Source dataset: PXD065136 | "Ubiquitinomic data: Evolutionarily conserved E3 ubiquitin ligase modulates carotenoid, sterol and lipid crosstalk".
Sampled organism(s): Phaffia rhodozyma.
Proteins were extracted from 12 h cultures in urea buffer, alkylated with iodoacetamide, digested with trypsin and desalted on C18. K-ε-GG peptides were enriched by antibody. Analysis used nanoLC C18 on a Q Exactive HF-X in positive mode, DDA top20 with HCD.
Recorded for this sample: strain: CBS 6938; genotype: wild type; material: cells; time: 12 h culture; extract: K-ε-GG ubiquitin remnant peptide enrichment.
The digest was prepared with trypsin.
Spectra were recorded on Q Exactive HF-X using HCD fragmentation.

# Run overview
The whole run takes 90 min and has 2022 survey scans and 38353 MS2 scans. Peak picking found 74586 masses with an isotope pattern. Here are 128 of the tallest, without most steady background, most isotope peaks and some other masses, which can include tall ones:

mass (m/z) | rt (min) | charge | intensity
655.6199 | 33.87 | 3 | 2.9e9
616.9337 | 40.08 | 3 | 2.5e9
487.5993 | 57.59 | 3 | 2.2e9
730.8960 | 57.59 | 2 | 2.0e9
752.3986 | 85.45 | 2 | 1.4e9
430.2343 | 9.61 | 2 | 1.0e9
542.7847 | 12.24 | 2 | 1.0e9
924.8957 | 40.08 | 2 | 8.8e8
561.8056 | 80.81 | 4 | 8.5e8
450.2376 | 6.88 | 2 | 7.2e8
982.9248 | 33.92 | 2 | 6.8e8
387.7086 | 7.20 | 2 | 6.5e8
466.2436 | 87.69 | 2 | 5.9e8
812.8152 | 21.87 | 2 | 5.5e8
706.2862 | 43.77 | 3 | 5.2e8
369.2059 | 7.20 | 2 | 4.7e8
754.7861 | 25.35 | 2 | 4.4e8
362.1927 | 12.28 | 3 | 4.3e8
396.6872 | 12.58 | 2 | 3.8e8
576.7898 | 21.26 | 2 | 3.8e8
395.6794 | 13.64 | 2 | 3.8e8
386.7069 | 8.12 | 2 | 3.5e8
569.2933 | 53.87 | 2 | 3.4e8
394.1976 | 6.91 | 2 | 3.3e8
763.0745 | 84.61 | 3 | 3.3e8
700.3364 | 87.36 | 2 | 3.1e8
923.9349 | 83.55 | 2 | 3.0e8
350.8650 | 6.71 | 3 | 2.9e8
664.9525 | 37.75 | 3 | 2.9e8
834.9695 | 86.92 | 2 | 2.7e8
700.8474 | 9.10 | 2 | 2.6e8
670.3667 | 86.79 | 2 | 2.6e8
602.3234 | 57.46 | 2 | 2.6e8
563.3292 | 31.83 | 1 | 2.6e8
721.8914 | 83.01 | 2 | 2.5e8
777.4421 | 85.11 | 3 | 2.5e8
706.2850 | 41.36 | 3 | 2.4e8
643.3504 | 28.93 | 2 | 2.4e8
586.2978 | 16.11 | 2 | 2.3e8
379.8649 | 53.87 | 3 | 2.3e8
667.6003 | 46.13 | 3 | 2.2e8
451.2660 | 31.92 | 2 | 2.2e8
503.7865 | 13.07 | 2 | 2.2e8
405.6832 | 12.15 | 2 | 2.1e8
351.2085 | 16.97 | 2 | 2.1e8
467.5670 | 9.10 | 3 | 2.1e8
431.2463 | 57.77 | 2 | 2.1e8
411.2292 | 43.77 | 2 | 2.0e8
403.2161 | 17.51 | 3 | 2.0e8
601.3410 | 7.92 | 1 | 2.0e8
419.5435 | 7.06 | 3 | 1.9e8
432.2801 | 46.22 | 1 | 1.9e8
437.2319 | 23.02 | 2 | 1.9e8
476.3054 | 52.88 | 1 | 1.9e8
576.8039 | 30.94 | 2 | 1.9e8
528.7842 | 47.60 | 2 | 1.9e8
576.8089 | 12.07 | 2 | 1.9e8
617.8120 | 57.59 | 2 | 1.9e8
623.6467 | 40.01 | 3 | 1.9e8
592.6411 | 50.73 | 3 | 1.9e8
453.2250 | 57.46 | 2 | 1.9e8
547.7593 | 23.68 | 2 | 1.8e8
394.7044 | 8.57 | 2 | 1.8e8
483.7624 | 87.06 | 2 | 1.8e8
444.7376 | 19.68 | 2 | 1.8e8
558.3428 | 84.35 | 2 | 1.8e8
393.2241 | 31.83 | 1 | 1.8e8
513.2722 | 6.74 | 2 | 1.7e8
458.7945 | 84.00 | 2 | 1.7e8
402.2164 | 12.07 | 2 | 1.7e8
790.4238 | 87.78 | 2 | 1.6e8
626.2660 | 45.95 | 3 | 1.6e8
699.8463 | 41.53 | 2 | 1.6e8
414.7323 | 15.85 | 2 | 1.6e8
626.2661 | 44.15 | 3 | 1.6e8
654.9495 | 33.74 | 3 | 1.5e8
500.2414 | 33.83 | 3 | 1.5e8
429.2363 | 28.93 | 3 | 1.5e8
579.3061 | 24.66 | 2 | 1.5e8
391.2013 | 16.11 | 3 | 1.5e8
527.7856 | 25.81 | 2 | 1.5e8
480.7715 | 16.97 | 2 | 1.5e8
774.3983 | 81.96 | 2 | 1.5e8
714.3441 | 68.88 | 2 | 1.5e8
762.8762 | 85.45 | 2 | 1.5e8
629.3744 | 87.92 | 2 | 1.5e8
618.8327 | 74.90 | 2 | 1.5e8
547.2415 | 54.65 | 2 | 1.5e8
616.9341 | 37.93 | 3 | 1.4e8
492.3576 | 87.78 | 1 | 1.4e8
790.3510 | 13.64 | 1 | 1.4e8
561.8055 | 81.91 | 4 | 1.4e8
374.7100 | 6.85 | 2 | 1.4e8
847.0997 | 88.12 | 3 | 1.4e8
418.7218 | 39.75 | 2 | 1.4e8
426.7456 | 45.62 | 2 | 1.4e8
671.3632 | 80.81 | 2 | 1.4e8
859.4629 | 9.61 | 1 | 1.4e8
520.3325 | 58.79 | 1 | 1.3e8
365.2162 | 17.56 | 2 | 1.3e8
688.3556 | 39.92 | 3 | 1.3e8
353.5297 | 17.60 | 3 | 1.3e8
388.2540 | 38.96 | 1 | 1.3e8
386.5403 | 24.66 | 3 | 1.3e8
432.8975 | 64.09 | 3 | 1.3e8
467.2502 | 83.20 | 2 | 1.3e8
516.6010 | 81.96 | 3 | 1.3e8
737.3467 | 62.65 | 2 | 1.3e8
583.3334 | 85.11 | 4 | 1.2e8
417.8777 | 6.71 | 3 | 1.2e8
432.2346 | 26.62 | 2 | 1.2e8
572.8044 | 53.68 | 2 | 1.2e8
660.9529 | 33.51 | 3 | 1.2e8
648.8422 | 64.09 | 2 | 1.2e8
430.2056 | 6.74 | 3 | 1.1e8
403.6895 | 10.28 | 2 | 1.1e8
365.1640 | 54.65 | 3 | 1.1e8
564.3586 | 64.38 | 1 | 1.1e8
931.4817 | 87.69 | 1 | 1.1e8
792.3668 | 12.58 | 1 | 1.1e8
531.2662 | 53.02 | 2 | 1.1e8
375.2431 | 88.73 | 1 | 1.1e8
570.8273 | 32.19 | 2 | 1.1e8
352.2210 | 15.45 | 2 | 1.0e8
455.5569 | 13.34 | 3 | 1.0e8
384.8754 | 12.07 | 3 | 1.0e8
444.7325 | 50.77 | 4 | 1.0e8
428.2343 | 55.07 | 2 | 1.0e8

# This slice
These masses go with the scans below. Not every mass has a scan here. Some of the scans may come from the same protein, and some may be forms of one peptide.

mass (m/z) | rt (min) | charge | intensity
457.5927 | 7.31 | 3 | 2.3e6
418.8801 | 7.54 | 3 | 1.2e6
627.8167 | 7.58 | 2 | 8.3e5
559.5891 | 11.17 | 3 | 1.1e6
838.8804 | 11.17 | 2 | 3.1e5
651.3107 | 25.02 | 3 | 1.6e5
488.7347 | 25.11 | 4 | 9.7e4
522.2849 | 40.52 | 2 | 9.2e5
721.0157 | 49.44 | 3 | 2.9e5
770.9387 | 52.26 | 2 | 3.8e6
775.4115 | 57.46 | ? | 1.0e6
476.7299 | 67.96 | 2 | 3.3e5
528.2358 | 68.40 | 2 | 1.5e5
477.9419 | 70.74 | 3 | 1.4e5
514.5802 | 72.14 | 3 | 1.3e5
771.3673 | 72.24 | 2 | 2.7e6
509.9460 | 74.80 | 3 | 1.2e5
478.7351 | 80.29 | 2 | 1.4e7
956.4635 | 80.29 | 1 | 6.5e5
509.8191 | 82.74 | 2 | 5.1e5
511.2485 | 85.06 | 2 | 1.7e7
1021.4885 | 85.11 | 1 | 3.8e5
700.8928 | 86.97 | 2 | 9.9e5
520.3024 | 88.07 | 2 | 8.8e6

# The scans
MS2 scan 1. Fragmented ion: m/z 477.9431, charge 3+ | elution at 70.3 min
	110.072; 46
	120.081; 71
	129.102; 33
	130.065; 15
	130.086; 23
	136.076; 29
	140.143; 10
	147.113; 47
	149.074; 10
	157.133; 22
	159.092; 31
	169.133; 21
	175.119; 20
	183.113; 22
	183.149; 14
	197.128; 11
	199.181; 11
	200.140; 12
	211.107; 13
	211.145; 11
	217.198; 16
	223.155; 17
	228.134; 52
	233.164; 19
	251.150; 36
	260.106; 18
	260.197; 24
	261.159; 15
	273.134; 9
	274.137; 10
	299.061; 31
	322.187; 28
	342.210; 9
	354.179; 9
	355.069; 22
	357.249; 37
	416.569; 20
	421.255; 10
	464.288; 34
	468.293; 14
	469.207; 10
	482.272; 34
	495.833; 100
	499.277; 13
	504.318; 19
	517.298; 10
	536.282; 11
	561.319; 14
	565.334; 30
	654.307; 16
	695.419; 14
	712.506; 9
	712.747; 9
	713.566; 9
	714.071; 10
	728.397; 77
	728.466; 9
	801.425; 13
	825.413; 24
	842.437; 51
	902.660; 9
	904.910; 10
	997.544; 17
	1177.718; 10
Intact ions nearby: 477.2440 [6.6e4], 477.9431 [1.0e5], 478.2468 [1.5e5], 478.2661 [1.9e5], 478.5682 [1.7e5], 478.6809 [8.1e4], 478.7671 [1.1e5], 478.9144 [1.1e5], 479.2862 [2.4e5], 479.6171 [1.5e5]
Best match: ALHLPVFHEQLK
ID confidence: fair
Source protein: Signal recognition particle, subunit Srp19 (A0A0F7SQB6, Phaffia rhodozyma), if the peptide is right
Fragment ions: imm(H) = 110.072, imm(F) = 120.081, y1-H2O = 129.102, y1-NH3 = 130.086, y1 = 147.113, a2 = 157.133, y2 = 260.197, b3 = 322.187, y10³⁺ = 416.569, y8²⁺ = 499.277, y4 = 517.298, y6 = 801.425, y8 = 997.544
Probable second peptide in the scan: LNYTGFIK, 2+, precursor 478.27. Ions: b2 = 228.134, y4 = 464.288, y5 = 565.334, y6 = 728.397, y7 = 842.437

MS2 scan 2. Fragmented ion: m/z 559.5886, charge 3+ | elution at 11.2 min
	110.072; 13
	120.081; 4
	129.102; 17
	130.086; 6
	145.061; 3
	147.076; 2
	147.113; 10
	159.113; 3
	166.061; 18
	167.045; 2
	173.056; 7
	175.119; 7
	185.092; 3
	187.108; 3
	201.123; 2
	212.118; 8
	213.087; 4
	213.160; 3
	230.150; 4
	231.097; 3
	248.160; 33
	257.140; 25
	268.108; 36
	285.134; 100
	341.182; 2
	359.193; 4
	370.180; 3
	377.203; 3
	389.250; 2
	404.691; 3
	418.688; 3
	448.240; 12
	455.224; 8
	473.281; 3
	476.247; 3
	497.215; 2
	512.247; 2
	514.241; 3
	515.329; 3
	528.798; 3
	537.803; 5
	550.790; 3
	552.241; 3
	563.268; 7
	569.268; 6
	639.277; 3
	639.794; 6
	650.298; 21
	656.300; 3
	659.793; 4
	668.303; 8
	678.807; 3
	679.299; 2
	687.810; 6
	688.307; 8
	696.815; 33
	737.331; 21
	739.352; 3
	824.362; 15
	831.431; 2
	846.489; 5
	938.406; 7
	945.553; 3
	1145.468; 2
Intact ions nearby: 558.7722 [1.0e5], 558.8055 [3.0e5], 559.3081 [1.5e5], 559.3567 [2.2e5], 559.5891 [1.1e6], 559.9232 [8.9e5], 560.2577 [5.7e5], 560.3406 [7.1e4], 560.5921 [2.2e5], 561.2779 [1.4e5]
Best match: FHPDK[GG]NSSSDAETK
ID confidence: firm
Source protein: Molecular chaperone (DnaJ superfamily) (A0A0F7SR43, Phaffia rhodozyma)
Fragment ions: imm(H) = 110.072, imm(F) = 120.081, y1-H2O = 129.102, y1-NH3 = 130.086, y1 = 147.113, int(PD-CO) = 185.092, int(PD) = 213.087, y2-H2O = 230.150, int(ET) = 231.097, y2 = 248.160, a2 = 257.140, b2 = 285.134, y3-H2O = 359.193, b5²⁺ = 370.180, y3 = 377.203, b6-NH3²⁺ = 418.688, y4 = 448.240, int(PDK[GG]) = 455.224, b4 = 497.215, y5 = 563.268, int(PDK[GG]N) = 569.268, y6 = 650.298, int(PDK[GG]NS) = 656.300, y12-H2O²⁺ = 687.810, y12-NH3²⁺ = 688.307, y12²⁺ = 696.815, y7 = 737.331, b5 = 739.352, y8 = 824.362, y9 = 938.406

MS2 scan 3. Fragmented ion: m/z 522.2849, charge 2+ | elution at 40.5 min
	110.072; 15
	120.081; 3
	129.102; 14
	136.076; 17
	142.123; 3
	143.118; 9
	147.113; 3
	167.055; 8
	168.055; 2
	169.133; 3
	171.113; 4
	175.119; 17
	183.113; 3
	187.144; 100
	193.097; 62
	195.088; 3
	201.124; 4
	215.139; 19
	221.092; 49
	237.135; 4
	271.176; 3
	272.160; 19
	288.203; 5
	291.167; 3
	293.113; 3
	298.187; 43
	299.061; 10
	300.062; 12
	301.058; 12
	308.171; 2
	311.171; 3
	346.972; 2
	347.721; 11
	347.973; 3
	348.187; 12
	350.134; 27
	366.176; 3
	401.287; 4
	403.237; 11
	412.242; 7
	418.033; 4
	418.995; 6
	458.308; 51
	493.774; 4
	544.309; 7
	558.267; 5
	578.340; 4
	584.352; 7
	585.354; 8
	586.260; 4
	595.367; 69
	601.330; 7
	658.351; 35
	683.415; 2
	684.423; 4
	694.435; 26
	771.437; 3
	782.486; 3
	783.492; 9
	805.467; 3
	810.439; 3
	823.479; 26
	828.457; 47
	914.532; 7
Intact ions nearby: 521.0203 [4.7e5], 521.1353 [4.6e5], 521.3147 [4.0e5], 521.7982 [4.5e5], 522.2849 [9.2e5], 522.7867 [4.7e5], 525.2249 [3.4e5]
Best match: GYEVHGIIR
ID confidence: firm
Source protein: GDP-mannose 4,6-dehydratase (A0A0F7SJ31, Phaffia rhodozyma)
Fragment ions: imm(H) = 110.072, imm(Y) = 136.076, int(GI-CO) = 143.118, int(GI) = 171.113, y1 = 175.119, a2 = 193.097, int(HG) = 195.088, b2 = 221.092, int(VH) = 237.135, y2-NH3 = 271.176, y2 = 288.203, int(YE) = 293.113, y5²⁺ = 298.187, int(HGI) = 308.171, y6²⁺ = 347.721, b3 = 350.134, int(EVH) = 366.176, y3 = 401.287, y7-H2O²⁺ = 403.237, y7²⁺ = 412.242, y4 = 458.308, y8²⁺ = 493.774, a5 = 558.267, y5-NH3 = 578.340, b5 = 586.260, y5 = 595.367, y6 = 694.435, y7-H2O = 805.467, y7 = 823.479

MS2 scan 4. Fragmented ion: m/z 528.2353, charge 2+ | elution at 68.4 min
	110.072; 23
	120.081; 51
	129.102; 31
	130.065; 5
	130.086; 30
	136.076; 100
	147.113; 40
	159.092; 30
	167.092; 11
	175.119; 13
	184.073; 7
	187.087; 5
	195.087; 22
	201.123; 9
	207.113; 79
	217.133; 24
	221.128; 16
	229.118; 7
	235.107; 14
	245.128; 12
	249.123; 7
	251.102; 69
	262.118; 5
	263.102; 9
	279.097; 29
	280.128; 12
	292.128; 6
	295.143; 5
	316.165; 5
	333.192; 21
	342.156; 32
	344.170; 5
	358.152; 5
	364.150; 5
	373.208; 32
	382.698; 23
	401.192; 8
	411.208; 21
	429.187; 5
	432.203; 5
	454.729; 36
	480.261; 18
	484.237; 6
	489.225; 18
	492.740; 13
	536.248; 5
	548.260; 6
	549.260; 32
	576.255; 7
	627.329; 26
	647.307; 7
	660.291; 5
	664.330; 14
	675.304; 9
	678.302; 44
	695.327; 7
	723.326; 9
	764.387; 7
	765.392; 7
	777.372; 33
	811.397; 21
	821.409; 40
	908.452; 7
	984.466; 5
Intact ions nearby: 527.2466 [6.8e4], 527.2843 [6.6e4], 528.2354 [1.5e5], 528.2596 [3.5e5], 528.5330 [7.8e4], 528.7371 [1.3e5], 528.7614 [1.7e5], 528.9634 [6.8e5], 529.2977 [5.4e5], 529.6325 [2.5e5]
Best match: DYVEGMWR
ID confidence: firm
Source protein: GDP-mannose 4,6-dehydratase (A0A0F7SJ31, Phaffia rhodozyma)
Fragment ions: imm(Y) = 136.076, imm(W) = 159.092, y1 = 175.119, a2 = 251.102, b2 = 279.097, y2-NH3 = 344.170, y4 = 549.260, y5-H2O = 660.291, y5 = 678.302, y6 = 777.372

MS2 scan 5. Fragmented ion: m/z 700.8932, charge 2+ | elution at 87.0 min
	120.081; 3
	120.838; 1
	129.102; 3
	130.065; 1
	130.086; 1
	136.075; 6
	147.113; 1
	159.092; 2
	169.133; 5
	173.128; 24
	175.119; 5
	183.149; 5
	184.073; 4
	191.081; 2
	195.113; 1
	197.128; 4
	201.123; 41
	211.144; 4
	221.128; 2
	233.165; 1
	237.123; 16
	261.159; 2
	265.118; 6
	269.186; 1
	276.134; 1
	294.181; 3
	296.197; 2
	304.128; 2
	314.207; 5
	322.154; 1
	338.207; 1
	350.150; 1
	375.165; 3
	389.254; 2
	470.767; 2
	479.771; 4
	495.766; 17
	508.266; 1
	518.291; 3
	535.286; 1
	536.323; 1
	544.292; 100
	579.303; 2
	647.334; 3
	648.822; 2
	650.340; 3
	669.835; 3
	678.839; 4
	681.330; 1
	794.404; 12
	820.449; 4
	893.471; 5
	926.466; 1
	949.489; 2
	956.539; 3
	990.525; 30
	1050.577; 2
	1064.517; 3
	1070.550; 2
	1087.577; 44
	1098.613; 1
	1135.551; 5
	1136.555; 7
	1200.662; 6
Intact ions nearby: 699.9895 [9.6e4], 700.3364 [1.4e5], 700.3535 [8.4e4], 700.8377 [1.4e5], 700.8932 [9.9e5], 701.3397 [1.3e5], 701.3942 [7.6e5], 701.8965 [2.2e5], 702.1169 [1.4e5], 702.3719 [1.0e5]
Best match: no reliable match
Several fragments fit a peptide of similar m/z: TYADEGLAAFWR, 2+, precursor 700.34. Ions: y1 = 175.119, b2 = 265.118, y3 = 508.266, y4 = 579.303, y5 = 650.340, y7 = 820.449, y8 = 949.489, y9 = 1064.517, y10 = 1135.551

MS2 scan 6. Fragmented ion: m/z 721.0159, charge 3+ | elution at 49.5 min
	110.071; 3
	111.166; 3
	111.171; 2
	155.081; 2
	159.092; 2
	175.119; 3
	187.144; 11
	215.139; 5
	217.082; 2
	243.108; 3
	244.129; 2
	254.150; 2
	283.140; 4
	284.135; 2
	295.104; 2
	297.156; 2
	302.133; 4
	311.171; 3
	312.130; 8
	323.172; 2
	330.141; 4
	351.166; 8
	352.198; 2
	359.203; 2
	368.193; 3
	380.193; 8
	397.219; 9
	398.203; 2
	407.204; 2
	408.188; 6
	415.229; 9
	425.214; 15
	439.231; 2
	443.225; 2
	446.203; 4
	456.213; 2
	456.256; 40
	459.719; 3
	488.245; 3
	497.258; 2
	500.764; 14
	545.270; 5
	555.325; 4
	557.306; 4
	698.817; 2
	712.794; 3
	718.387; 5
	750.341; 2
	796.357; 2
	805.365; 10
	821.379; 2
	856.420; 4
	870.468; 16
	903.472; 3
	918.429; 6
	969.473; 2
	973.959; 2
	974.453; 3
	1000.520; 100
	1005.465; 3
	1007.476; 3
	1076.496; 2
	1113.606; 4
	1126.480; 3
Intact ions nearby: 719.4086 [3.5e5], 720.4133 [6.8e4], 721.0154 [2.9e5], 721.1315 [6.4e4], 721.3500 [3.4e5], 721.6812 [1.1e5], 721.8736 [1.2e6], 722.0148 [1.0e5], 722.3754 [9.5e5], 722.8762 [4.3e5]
Best match: TILSHPPDHSASPAFDESPR
ID confidence: good
Source protein: Uncharacterized protein (A0A0F7SFG9, Phaffia rhodozyma)
Fragment ions: imm(H) = 110.071, y1 = 175.119, a2 = 187.144, b2 = 215.139, y3 = 359.203, y8²⁺ = 459.719, y4 = 488.245, y6 = 750.341, y15-H2O²⁺ = 796.357, y15²⁺ = 805.365, y7 = 821.379, y8 = 918.429, y18²⁺ = 973.959, y18²⁺ 13C = 974.453, y9 = 1005.465, y10 = 1076.496

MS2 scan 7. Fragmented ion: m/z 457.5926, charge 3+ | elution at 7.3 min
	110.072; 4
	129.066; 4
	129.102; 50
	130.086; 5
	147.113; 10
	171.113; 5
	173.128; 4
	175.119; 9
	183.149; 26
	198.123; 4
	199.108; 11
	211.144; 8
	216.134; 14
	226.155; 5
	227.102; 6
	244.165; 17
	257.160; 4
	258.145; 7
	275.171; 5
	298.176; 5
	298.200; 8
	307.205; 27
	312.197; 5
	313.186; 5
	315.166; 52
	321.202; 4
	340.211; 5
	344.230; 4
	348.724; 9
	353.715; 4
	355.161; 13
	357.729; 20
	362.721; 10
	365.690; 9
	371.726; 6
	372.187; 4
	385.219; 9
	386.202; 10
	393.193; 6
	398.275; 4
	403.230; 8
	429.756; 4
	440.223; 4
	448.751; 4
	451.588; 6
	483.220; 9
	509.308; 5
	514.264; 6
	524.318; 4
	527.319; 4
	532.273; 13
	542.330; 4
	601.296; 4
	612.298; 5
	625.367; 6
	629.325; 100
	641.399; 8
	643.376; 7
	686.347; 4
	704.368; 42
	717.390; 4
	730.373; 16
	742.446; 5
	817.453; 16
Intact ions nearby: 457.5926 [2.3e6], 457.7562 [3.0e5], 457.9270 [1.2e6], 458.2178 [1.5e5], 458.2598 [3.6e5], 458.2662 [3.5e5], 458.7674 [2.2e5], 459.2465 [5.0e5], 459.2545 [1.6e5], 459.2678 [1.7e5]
Best match: SKKPTVTPEQQK
ID confidence: firm
Source protein: Molecular chaperone (DnaJ superfamily) (A0A0F7SR43, Phaffia rhodozyma)
Fragment ions: y1-H2O = 129.102, y1-NH3 = 130.086, y1 = 147.113, b2-H2O = 198.123, b2-NH3 = 199.108, b2 = 216.134, int(KP) = 226.155, int(PE) = 227.102, y2-H2O = 257.160, y2-NH3 = 258.145, y2 = 275.171, int(PTV) = 298.176, b6-H2O²⁺ = 312.197, y5²⁺ = 315.166, b6²⁺ = 321.202, b3 = 344.230, int(PEQ) = 355.161, b7-H2O²⁺ = 362.721, y6²⁺ = 365.690, b7²⁺ = 371.726, y3-H2O = 385.219, y3-NH3 = 386.202, y3 = 403.230, precursor-H2O³⁺ = 451.588, int(PEQQ) = 483.220, y4-H2O = 514.264, b5-H2O = 524.318, y4 = 532.273, b5 = 542.330, y5-NH3 = 612.298, y5 = 629.325, b6 = 641.399, y6 = 730.373, b7 = 742.446

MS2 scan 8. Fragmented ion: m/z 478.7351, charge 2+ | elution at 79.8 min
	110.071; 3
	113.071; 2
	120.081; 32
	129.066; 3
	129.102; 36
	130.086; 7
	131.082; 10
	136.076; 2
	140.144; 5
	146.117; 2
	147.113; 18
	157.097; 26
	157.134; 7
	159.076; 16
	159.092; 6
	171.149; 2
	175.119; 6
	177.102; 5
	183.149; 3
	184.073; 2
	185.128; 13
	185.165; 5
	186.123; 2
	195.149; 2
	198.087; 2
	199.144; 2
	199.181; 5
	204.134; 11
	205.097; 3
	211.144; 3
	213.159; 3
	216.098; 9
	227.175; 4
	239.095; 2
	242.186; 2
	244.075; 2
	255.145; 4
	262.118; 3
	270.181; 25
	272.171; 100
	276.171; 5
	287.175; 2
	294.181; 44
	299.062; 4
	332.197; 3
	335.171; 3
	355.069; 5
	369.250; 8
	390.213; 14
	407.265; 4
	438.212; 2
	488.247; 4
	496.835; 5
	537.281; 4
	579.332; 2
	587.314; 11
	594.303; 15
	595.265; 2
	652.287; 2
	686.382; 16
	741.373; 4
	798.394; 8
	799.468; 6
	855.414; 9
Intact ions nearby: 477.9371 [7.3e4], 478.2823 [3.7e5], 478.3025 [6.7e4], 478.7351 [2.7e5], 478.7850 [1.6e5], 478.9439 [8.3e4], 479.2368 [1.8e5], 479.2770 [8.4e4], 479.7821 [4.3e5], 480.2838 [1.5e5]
Best match: TGGFGFWGK
ID confidence: firm
Source protein: Molecular chaperone (DnaJ superfamily) (A0A0F7SR43, Phaffia rhodozyma)
Fragment ions: imm(F) = 120.081, y1-H2O = 129.102, y1-NH3 = 130.086, a2 = 131.082, y1 = 147.113, b2 = 159.076, imm(W) = 159.092, y2-H2O = 186.123, b3-H2O = 198.087, y2 = 204.134, b3 = 216.098, int(GGF) = 262.118, y3 = 390.213, y4 = 537.281, y5 = 594.303, y6 = 741.373, y7 = 798.394, y8 = 855.414

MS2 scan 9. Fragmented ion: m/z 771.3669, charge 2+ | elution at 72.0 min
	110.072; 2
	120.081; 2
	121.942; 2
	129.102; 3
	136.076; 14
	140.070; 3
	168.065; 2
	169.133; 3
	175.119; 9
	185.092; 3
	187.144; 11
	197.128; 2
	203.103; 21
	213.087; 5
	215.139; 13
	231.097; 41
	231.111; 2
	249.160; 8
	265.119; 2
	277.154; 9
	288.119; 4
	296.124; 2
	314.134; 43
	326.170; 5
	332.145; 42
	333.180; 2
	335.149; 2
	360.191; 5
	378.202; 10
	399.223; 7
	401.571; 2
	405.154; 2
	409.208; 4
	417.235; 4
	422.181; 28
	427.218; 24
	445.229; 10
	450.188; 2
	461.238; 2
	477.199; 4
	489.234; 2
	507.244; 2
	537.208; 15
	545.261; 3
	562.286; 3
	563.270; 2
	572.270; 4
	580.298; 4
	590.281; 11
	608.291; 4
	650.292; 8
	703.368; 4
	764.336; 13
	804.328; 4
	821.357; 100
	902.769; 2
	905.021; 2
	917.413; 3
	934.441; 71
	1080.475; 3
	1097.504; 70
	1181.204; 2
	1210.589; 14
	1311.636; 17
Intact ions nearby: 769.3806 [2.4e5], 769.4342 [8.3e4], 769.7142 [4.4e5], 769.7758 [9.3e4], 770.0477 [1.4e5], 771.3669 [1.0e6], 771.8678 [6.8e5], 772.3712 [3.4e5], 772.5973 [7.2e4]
Best match: TETLYLGNIDSC[Carbamidomethyl]R
ID confidence: firm
Source protein: GDP-mannose 4,6-dehydratase (A0A0F7SJ31, Phaffia rhodozyma)
Fragment ions: imm(Y) = 136.076, y1 = 175.119, int(TL-CO) = 187.144, int(TL-H2O) = 197.128, a2 = 203.103, b2-H2O = 213.087, int(TL) = 215.139, b2 = 231.097, int(LY-CO) = 249.160, int(LY) = 277.154, b3-H2O = 314.134, b3 = 332.145, y2 = 335.149, int(TLY-H2O) = 360.191, int(TLY) = 378.202, y3-NH3 = 405.154, a4 = 417.235, y3 = 422.181, b4-H2O = 427.218, b4 = 445.229, int(ETLY) = 507.244, y4 = 537.208, a5 = 580.298, b5-H2O = 590.281, b5 = 608.291, y5 = 650.292, b6-H2O = 703.368, y6 = 764.336, y7-NH3 = 804.328, y7 = 821.357, y8-NH3 = 917.413, y8 = 934.441, y9-NH3 = 1080.475, y9 = 1097.504, y10 = 1210.589, y11 = 1311.636

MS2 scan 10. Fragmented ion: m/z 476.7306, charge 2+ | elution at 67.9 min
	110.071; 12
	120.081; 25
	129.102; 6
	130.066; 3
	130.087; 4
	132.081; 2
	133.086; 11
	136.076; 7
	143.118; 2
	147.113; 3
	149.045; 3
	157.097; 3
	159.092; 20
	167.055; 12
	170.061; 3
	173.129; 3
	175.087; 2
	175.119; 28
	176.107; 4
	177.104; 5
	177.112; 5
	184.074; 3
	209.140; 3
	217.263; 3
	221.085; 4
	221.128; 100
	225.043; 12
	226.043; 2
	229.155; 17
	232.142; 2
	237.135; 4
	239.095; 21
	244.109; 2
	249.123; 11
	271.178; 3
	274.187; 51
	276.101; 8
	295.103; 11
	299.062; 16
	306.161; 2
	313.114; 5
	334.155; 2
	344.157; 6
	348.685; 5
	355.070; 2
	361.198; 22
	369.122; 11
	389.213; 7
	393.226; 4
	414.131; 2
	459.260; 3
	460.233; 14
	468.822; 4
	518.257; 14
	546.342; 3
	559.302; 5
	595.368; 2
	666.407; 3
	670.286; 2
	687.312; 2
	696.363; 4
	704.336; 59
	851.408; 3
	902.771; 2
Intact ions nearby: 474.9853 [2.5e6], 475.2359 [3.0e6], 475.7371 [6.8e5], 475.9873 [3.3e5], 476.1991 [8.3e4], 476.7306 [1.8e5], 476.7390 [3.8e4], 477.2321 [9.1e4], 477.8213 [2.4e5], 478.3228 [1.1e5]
Best match: TFWEDVR
ID confidence: firm
Source protein: Phospholipid-transporting ATPase (A0A0F7SH74, Phaffia rhodozyma)
Fragment ions: imm(F) = 120.081, imm(W) = 159.092, y1 = 175.119, a2 = 221.128, b2 = 249.123, y2 = 274.187, int(FW-CO) = 306.161, int(FW) = 334.155, y5-NH3²⁺ = 344.157, y3 = 389.213, y4 = 518.257, y5-NH3 = 687.312, y5 = 704.336, y6 = 851.408

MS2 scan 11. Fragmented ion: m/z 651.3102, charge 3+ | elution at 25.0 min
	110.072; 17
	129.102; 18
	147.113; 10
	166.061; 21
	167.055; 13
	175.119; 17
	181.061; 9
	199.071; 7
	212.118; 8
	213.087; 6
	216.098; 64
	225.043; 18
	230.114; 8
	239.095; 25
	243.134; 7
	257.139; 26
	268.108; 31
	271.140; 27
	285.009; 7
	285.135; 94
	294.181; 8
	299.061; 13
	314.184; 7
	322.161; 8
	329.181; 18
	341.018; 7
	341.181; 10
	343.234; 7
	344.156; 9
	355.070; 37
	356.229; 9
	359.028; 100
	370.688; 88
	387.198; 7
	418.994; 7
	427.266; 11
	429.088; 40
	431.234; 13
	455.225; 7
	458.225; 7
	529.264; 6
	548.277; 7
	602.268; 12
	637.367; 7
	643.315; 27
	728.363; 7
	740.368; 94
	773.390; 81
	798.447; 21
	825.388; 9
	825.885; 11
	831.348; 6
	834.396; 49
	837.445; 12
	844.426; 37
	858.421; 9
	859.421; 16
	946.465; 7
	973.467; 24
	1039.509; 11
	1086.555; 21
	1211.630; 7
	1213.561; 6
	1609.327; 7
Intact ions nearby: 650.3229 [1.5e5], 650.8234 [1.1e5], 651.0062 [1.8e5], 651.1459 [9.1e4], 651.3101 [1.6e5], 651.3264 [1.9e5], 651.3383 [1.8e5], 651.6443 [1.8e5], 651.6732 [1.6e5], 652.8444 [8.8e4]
Relative to scan 2, this peptide measures about 275.16 Da heavier. Shared peaks include that scan's b2 and y1. Moved by the same mass, divided by the ion's charge: that scan's y9 to 1213.561 (y10 here), y12²⁺ to 834.396 (y14²⁺ here).
Best match: FHPDKNSSSDAETK[GG]FK
ID confidence: firm
Source protein: Molecular chaperone (DnaJ superfamily) (A0A0F7SR43, Phaffia rhodozyma)
Fragment ions: imm(H) = 110.072, y1-H2O = 129.102, y1 = 147.113, a2 = 257.139, b2 = 285.135, y2 = 294.181, y4 = 637.367, y12²⁺ = 728.363, y14-H2O²⁺ = 825.388, y14-NH3²⁺ = 825.885, y14²⁺ = 834.396, y6 = 837.445, y8 = 1039.509, y10 = 1213.561

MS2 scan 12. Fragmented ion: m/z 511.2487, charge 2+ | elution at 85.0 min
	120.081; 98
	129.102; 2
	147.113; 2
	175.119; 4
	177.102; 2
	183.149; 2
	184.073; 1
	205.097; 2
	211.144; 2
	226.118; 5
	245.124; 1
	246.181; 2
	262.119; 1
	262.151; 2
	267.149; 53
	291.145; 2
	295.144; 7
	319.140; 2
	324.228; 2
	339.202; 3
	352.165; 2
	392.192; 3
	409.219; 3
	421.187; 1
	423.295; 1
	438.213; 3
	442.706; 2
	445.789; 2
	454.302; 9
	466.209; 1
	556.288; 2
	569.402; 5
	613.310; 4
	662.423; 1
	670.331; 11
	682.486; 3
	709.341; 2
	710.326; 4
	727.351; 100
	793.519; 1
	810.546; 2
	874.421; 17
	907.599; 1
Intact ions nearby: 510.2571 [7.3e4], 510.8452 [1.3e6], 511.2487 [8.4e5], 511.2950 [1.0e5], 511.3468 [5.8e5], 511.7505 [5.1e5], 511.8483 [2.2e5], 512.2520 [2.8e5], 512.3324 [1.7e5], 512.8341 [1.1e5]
Best match: FFGGGFFSR
ID confidence: firm
Source protein: Molecular chaperone (DnaJ superfamily) (A0A0F7SR43, Phaffia rhodozyma)
Fragment ions: imm(F) = 120.081, y1 = 175.119, int(FG-CO) = 177.102, int(FG) = 205.097, y2-NH3 = 245.124, int(FGG) = 262.119, y2 = 262.151, a2 = 267.149, b2 = 295.144, int(FGGG) = 319.140, b3 = 352.165, y3-NH3 = 392.192, y3 = 409.219, a5 = 438.213, b5 = 466.209, y4 = 556.288, y5 = 613.310, y6 = 670.331, y7-H2O = 709.341, y7-NH3 = 710.326, y7 = 727.351, y8 = 874.421
Probable second peptide in the scan: LPQIPLIVK, 2+, precursor 510.84. Ions: y1 = 147.113, b2 = 211.144, y2 = 246.181, b3 = 339.202, y5 = 569.402, b6 = 662.423, y6 = 682.486, y7 = 810.546, y8 = 907.599

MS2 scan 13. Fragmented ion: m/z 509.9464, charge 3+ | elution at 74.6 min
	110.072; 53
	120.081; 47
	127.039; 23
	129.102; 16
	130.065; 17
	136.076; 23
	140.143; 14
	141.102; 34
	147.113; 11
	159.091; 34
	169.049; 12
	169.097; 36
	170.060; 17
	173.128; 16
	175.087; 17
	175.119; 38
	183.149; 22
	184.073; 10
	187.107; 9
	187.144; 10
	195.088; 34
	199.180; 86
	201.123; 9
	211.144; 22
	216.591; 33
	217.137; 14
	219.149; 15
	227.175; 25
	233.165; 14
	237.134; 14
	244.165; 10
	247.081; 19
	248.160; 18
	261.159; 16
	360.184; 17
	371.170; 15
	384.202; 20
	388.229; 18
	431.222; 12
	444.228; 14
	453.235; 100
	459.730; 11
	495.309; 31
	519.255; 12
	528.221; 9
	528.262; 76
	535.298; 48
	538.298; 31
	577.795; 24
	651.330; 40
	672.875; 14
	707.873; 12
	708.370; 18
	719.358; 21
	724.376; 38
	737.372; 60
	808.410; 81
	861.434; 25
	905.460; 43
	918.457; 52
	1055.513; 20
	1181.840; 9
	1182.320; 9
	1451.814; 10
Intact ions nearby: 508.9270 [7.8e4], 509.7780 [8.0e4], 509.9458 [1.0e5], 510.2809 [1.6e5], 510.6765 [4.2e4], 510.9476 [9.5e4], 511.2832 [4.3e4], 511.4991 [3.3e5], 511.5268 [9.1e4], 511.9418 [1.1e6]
Best match: LLFVHGHWSYIR
ID confidence: firm
Source protein: Phospholipid-transporting ATPase (A0A0F7SH74, Phaffia rhodozyma)
Fragment ions: imm(H) = 110.072, imm(F) = 120.081, imm(Y) = 136.076, imm(W) = 159.091, y1 = 175.119, a2 = 199.180, b2 = 227.175, int(FVH) = 384.202, y6²⁺ = 431.222, y7²⁺ = 459.730, y8-H2O²⁺ = 519.255, y8²⁺ = 528.262, y4 = 538.298, y9²⁺ = 577.795, y10²⁺ = 651.330, y11²⁺ = 707.873, y11²⁺ 13C = 708.370, y5 = 724.376, y6 = 861.434, y7 = 918.457, y8 = 1055.513

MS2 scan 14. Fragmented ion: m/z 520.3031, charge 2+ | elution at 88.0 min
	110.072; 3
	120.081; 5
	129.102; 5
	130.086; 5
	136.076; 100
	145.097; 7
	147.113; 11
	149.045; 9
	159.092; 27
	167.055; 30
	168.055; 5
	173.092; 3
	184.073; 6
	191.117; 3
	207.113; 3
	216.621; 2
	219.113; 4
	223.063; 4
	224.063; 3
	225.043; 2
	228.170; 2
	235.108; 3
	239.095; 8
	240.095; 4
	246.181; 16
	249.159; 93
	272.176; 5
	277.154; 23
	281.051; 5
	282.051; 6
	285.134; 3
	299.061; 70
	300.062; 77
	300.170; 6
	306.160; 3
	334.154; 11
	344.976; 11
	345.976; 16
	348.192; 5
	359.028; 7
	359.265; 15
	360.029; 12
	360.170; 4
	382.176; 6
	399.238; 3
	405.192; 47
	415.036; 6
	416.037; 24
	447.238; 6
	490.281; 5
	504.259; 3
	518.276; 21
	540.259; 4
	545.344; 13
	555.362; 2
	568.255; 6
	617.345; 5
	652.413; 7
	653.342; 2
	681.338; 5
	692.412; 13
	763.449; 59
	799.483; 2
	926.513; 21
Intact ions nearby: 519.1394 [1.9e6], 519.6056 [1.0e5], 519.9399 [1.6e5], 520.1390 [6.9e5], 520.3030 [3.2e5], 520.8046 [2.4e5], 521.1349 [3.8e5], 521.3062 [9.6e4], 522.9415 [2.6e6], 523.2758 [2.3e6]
Best match: LYAFWIVK
ID confidence: firm
Source protein: GDP-mannose 4,6-dehydratase (A0A0F7SJ31, Phaffia rhodozyma)
Fragment ions: imm(F) = 120.081, y1-H2O = 129.102, y1-NH3 = 130.086, imm(Y) = 136.076, y1 = 147.113, imm(W) = 159.092, int(AF-CO) = 191.117, int(YA-CO) = 207.113, int(AF) = 219.113, y2-H2O = 228.170, int(YA) = 235.108, y2 = 246.181, a2 = 249.159, int(WI-CO) = 272.176, b2 = 277.154, int(WI) = 300.170, int(FW-CO) = 306.160, int(FW) = 334.154, b3 = 348.192, y3 = 359.265, int(YAF) = 382.176, int(WIV) = 399.238, int(AFW) = 405.192, int(FWI) = 447.238, int(AFWI) = 518.276, y4 = 545.344, int(YAFW) = 568.255, a5 = 653.342, b5 = 681.338, y5 = 692.412, y6 = 763.449, y7 = 926.513

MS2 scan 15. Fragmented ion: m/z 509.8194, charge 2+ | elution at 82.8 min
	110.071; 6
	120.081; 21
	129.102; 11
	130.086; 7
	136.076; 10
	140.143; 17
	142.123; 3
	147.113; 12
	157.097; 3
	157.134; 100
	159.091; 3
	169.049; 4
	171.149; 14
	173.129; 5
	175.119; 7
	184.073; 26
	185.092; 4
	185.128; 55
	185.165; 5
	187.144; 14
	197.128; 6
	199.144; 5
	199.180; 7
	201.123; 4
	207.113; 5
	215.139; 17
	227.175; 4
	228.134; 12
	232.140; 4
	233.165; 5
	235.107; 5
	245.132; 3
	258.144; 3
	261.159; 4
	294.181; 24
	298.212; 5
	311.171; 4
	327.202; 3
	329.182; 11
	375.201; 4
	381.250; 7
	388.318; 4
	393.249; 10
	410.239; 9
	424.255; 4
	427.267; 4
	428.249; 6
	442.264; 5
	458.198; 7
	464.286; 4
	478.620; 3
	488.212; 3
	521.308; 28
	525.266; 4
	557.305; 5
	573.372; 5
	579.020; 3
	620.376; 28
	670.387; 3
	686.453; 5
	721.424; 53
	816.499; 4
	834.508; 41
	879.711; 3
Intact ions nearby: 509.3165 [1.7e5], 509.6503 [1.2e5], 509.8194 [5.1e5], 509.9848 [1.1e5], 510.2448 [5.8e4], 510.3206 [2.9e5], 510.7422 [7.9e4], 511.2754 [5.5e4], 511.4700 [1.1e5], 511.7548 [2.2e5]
Best match: AIITVGAVFK
ID confidence: firm
Source protein: Molecular chaperone (DnaJ superfamily) (A0A0F7SR43, Phaffia rhodozyma)
Fragment ions: imm(F) = 120.081, y1-H2O = 129.102, y1-NH3 = 130.086, y1 = 147.113, int(VG) = 157.097, a2 = 157.134, int(TV-CO) = 173.129, b2 = 185.128, int(IT-CO) = 187.144, int(IT-H2O) = 197.128, int(II-CO) = 199.180, int(TV) = 201.123, int(IT) = 215.139, int(II) = 227.175, int(VGA) = 228.134, int(TVG) = 258.144, y5²⁺ = 261.159, y2 = 294.181, b3 = 298.212, int(VGAV) = 327.202, int(TVGA) = 329.182, int(GAVF) = 375.201, b4-H2O = 381.250, y3 = 393.249, y4 = 464.286, y5 = 521.308, y6 = 620.376, y7 = 721.424, y8-H2O = 816.499, y8 = 834.508

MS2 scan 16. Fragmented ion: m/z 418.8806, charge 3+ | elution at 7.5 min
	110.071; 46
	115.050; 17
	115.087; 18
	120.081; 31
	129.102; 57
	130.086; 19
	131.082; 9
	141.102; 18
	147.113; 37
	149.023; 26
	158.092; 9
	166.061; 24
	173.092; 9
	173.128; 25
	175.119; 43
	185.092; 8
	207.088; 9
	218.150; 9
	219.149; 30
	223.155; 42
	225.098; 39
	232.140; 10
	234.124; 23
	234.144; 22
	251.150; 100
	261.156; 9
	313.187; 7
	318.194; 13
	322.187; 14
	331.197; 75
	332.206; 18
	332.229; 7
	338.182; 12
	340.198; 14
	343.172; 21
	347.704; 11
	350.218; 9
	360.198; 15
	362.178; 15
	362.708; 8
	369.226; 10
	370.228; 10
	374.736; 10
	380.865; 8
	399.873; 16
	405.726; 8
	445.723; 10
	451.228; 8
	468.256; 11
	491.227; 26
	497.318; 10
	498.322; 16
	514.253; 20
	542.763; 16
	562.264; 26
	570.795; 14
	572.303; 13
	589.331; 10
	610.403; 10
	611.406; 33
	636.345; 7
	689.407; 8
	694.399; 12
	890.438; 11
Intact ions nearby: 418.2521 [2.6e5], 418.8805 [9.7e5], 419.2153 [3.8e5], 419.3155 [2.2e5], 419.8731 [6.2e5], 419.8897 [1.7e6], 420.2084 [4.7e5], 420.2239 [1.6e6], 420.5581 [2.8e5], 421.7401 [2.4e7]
Best match: LHAEK[GG]AC[Carbamidomethyl]PSK
ID confidence: firm
Source protein: Molecular chaperone (DnaJ superfamily) (A0A0F7SR43, Phaffia rhodozyma)
Fragment ions: imm(H) = 110.071, y1-H2O = 129.102, y1-NH3 = 130.086, y1 = 147.113, a2 = 223.155, y2 = 234.144, b2 = 251.150, y3-H2O = 313.187, b3 = 322.187, y3 = 331.197, b5-H2O²⁺ = 338.182, b4 = 451.228, y4 = 491.227, y5 = 562.264

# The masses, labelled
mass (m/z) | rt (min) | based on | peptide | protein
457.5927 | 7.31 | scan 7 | SKKPTVTPEQQK | Molecular chaperone (DnaJ superfamily) (A0A0F7SR43)
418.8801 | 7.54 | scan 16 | LHAEK[GG]AC[Carbamidomethyl]PSK | Molecular chaperone (DnaJ superfamily) (A0A0F7SR43)
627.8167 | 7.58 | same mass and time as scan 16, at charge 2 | LHAEK[GG]AC[Carbamidomethyl]PSK | Molecular chaperone (DnaJ superfamily) (A0A0F7SR43)
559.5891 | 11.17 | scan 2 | FHPDK[GG]NSSSDAETK | Molecular chaperone (DnaJ superfamily) (A0A0F7SR43)
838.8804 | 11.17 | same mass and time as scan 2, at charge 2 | FHPDK[GG]NSSSDAETK | Molecular chaperone (DnaJ superfamily) (A0A0F7SR43)
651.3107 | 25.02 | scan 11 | FHPDKNSSSDAETK[GG]FK | Molecular chaperone (DnaJ superfamily) (A0A0F7SR43)
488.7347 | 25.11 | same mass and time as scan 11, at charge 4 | FHPDKNSSSDAETK[GG]FK | Molecular chaperone (DnaJ superfamily) (A0A0F7SR43)
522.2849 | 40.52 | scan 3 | GYEVHGIIR | GDP-mannose 4,6-dehydratase (A0A0F7SJ31)
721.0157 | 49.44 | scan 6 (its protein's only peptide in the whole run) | TILSHPPDHSASPAFDESPR | Uncharacterized protein (A0A0F7SFG9) (rests on one peptide)
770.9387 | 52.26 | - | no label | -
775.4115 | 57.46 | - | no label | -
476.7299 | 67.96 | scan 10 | TFWEDVR | Phospholipid-transporting ATPase (A0A0F7SH74)
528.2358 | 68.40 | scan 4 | DYVEGMWR | GDP-mannose 4,6-dehydratase (A0A0F7SJ31)
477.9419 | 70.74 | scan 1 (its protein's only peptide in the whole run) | ALHLPVFHEQLK (uncertain) | Signal recognition particle, subunit Srp19 (A0A0F7SQB6), if the peptide is right (rests on one peptide)
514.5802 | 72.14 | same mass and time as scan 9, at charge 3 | TETLYLGNIDSC[Carbamidomethyl]R | GDP-mannose 4,6-dehydratase (A0A0F7SJ31)
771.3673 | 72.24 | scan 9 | TETLYLGNIDSC[Carbamidomethyl]R | GDP-mannose 4,6-dehydratase (A0A0F7SJ31)
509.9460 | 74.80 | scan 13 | LLFVHGHWSYIR | Phospholipid-transporting ATPase (A0A0F7SH74)
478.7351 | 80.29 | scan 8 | TGGFGFWGK | Molecular chaperone (DnaJ superfamily) (A0A0F7SR43)
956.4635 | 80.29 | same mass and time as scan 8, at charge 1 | TGGFGFWGK | Molecular chaperone (DnaJ superfamily) (A0A0F7SR43)
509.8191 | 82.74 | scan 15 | AIITVGAVFK | Molecular chaperone (DnaJ superfamily) (A0A0F7SR43)
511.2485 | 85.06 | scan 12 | FFGGGFFSR | Molecular chaperone (DnaJ superfamily) (A0A0F7SR43)
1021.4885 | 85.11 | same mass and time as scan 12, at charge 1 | FFGGGFFSR | Molecular chaperone (DnaJ superfamily) (A0A0F7SR43)
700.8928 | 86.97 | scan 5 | no label | -
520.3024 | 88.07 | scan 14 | LYAFWIVK | GDP-mannose 4,6-dehydratase (A0A0F7SJ31)

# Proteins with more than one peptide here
- Scans 2, 7, 8, 11, 12, 15 and 16: 7 peptides of Molecular chaperone (DnaJ superfamily) (A0A0F7SR43, Phaffia rhodozyma). These scans cover residues 33-48, 226-237, 326-334, 428-437, 475-484 and 542-550 of its 565 residues.
- Scans 3, 4, 9 and 14: 4 peptides of GDP-mannose 4,6-dehydratase (A0A0F7SJ31, Phaffia rhodozyma). These scans cover residues 53-61, 188-195, 239-251 and 258-265 of its 378 residues.
- Scans 10 and 13: 2 peptides of Phospholipid-transporting ATPase (A0A0F7SH74, Phaffia rhodozyma). These scans cover residues 249-255 and 1019-1030 of its 1508 residues.